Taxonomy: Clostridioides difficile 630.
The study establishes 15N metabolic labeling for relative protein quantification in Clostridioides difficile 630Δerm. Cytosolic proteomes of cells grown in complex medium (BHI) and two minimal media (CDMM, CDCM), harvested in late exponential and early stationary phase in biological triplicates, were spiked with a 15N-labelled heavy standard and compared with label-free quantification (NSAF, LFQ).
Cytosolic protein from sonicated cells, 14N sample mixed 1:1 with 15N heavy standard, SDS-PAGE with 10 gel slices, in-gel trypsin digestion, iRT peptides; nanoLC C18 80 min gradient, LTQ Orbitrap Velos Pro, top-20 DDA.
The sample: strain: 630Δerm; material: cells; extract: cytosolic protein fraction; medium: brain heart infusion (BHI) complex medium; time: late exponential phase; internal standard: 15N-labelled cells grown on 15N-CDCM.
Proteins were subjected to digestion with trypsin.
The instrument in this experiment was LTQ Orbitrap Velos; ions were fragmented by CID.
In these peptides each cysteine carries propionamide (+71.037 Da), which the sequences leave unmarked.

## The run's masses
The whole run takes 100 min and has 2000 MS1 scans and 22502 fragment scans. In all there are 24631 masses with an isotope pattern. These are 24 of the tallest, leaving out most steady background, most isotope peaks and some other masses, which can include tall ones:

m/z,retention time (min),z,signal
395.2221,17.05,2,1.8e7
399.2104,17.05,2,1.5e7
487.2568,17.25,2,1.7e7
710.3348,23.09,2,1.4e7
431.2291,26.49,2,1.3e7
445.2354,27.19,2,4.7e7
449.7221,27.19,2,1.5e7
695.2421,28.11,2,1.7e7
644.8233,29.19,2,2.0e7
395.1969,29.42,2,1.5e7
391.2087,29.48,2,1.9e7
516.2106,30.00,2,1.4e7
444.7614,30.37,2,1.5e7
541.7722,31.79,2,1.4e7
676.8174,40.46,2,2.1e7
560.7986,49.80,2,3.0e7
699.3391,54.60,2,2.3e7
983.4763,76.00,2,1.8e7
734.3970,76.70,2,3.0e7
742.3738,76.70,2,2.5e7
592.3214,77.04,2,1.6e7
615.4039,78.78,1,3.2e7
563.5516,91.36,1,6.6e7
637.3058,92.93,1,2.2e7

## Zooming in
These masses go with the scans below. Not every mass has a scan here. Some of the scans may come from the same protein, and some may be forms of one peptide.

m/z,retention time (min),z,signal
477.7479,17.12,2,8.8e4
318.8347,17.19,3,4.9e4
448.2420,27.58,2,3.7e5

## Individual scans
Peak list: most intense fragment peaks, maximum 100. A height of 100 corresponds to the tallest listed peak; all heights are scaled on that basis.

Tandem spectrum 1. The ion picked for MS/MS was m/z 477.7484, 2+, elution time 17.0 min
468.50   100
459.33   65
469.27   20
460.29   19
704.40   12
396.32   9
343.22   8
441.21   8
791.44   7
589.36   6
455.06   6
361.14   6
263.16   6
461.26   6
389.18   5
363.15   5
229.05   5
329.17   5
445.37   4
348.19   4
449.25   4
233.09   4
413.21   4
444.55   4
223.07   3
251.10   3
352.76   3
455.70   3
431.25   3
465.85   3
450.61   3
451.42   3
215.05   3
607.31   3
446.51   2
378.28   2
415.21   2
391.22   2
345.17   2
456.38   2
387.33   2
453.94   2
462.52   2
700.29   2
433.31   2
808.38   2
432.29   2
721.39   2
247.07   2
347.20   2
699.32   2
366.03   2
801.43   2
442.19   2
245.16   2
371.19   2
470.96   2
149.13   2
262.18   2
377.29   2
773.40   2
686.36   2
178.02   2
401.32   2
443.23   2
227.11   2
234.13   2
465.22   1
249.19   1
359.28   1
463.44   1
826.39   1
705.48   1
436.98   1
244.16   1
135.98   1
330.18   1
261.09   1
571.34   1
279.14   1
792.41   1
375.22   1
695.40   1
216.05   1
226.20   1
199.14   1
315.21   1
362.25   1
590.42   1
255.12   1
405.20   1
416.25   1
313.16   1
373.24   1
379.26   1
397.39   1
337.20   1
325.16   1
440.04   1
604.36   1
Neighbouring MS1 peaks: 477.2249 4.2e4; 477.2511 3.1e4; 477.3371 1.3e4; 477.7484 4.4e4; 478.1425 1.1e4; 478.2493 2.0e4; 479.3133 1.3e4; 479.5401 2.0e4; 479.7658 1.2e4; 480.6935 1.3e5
Matched peaks: 233.09 (b(2)-H2O); 251.10 (b(2)); 330.18 (y(3)-H2O); 348.19 (y(3)); 461.26 (y(4)); 571.34 (y(5)-H2O); 589.36 (y(5)); 607.31 (b(5)); 686.36 (y(6)-H2O); 704.40 (y(6)); 773.40 (y(7)-H2O); 791.44 (y(7)); 808.38 (b(7))
Shortlist:
- YSDKINSK - probable, 90%
Protein: Histidine--tRNA ligase (hisS, Q183H5)

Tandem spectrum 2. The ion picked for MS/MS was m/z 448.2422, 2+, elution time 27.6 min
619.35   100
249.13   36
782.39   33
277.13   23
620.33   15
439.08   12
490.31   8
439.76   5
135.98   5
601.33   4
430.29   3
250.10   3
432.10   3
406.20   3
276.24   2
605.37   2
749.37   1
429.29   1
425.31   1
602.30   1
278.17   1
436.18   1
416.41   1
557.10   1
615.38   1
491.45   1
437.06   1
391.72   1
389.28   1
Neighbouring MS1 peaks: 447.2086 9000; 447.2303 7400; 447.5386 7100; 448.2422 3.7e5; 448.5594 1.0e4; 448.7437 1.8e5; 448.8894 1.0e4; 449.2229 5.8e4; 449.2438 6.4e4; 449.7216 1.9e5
Matched peaks: 406.20 (b(3)); 490.31 (y(4)); 601.33 (y(5)-H2O); 602.30 (b(5)-H2O); 619.35 (y(5)); 620.33 (b(5)); 749.37 (b(6)); 782.39 (y(6))
Shortlist:
- IYETIEK - confident, 99%
Protein: GTPase Der (der, Q182W6)

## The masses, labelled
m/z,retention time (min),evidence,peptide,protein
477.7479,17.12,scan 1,YSDKINSK,hisS
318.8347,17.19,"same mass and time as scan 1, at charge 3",YSDKINSK,hisS
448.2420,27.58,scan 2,IYETIEK,der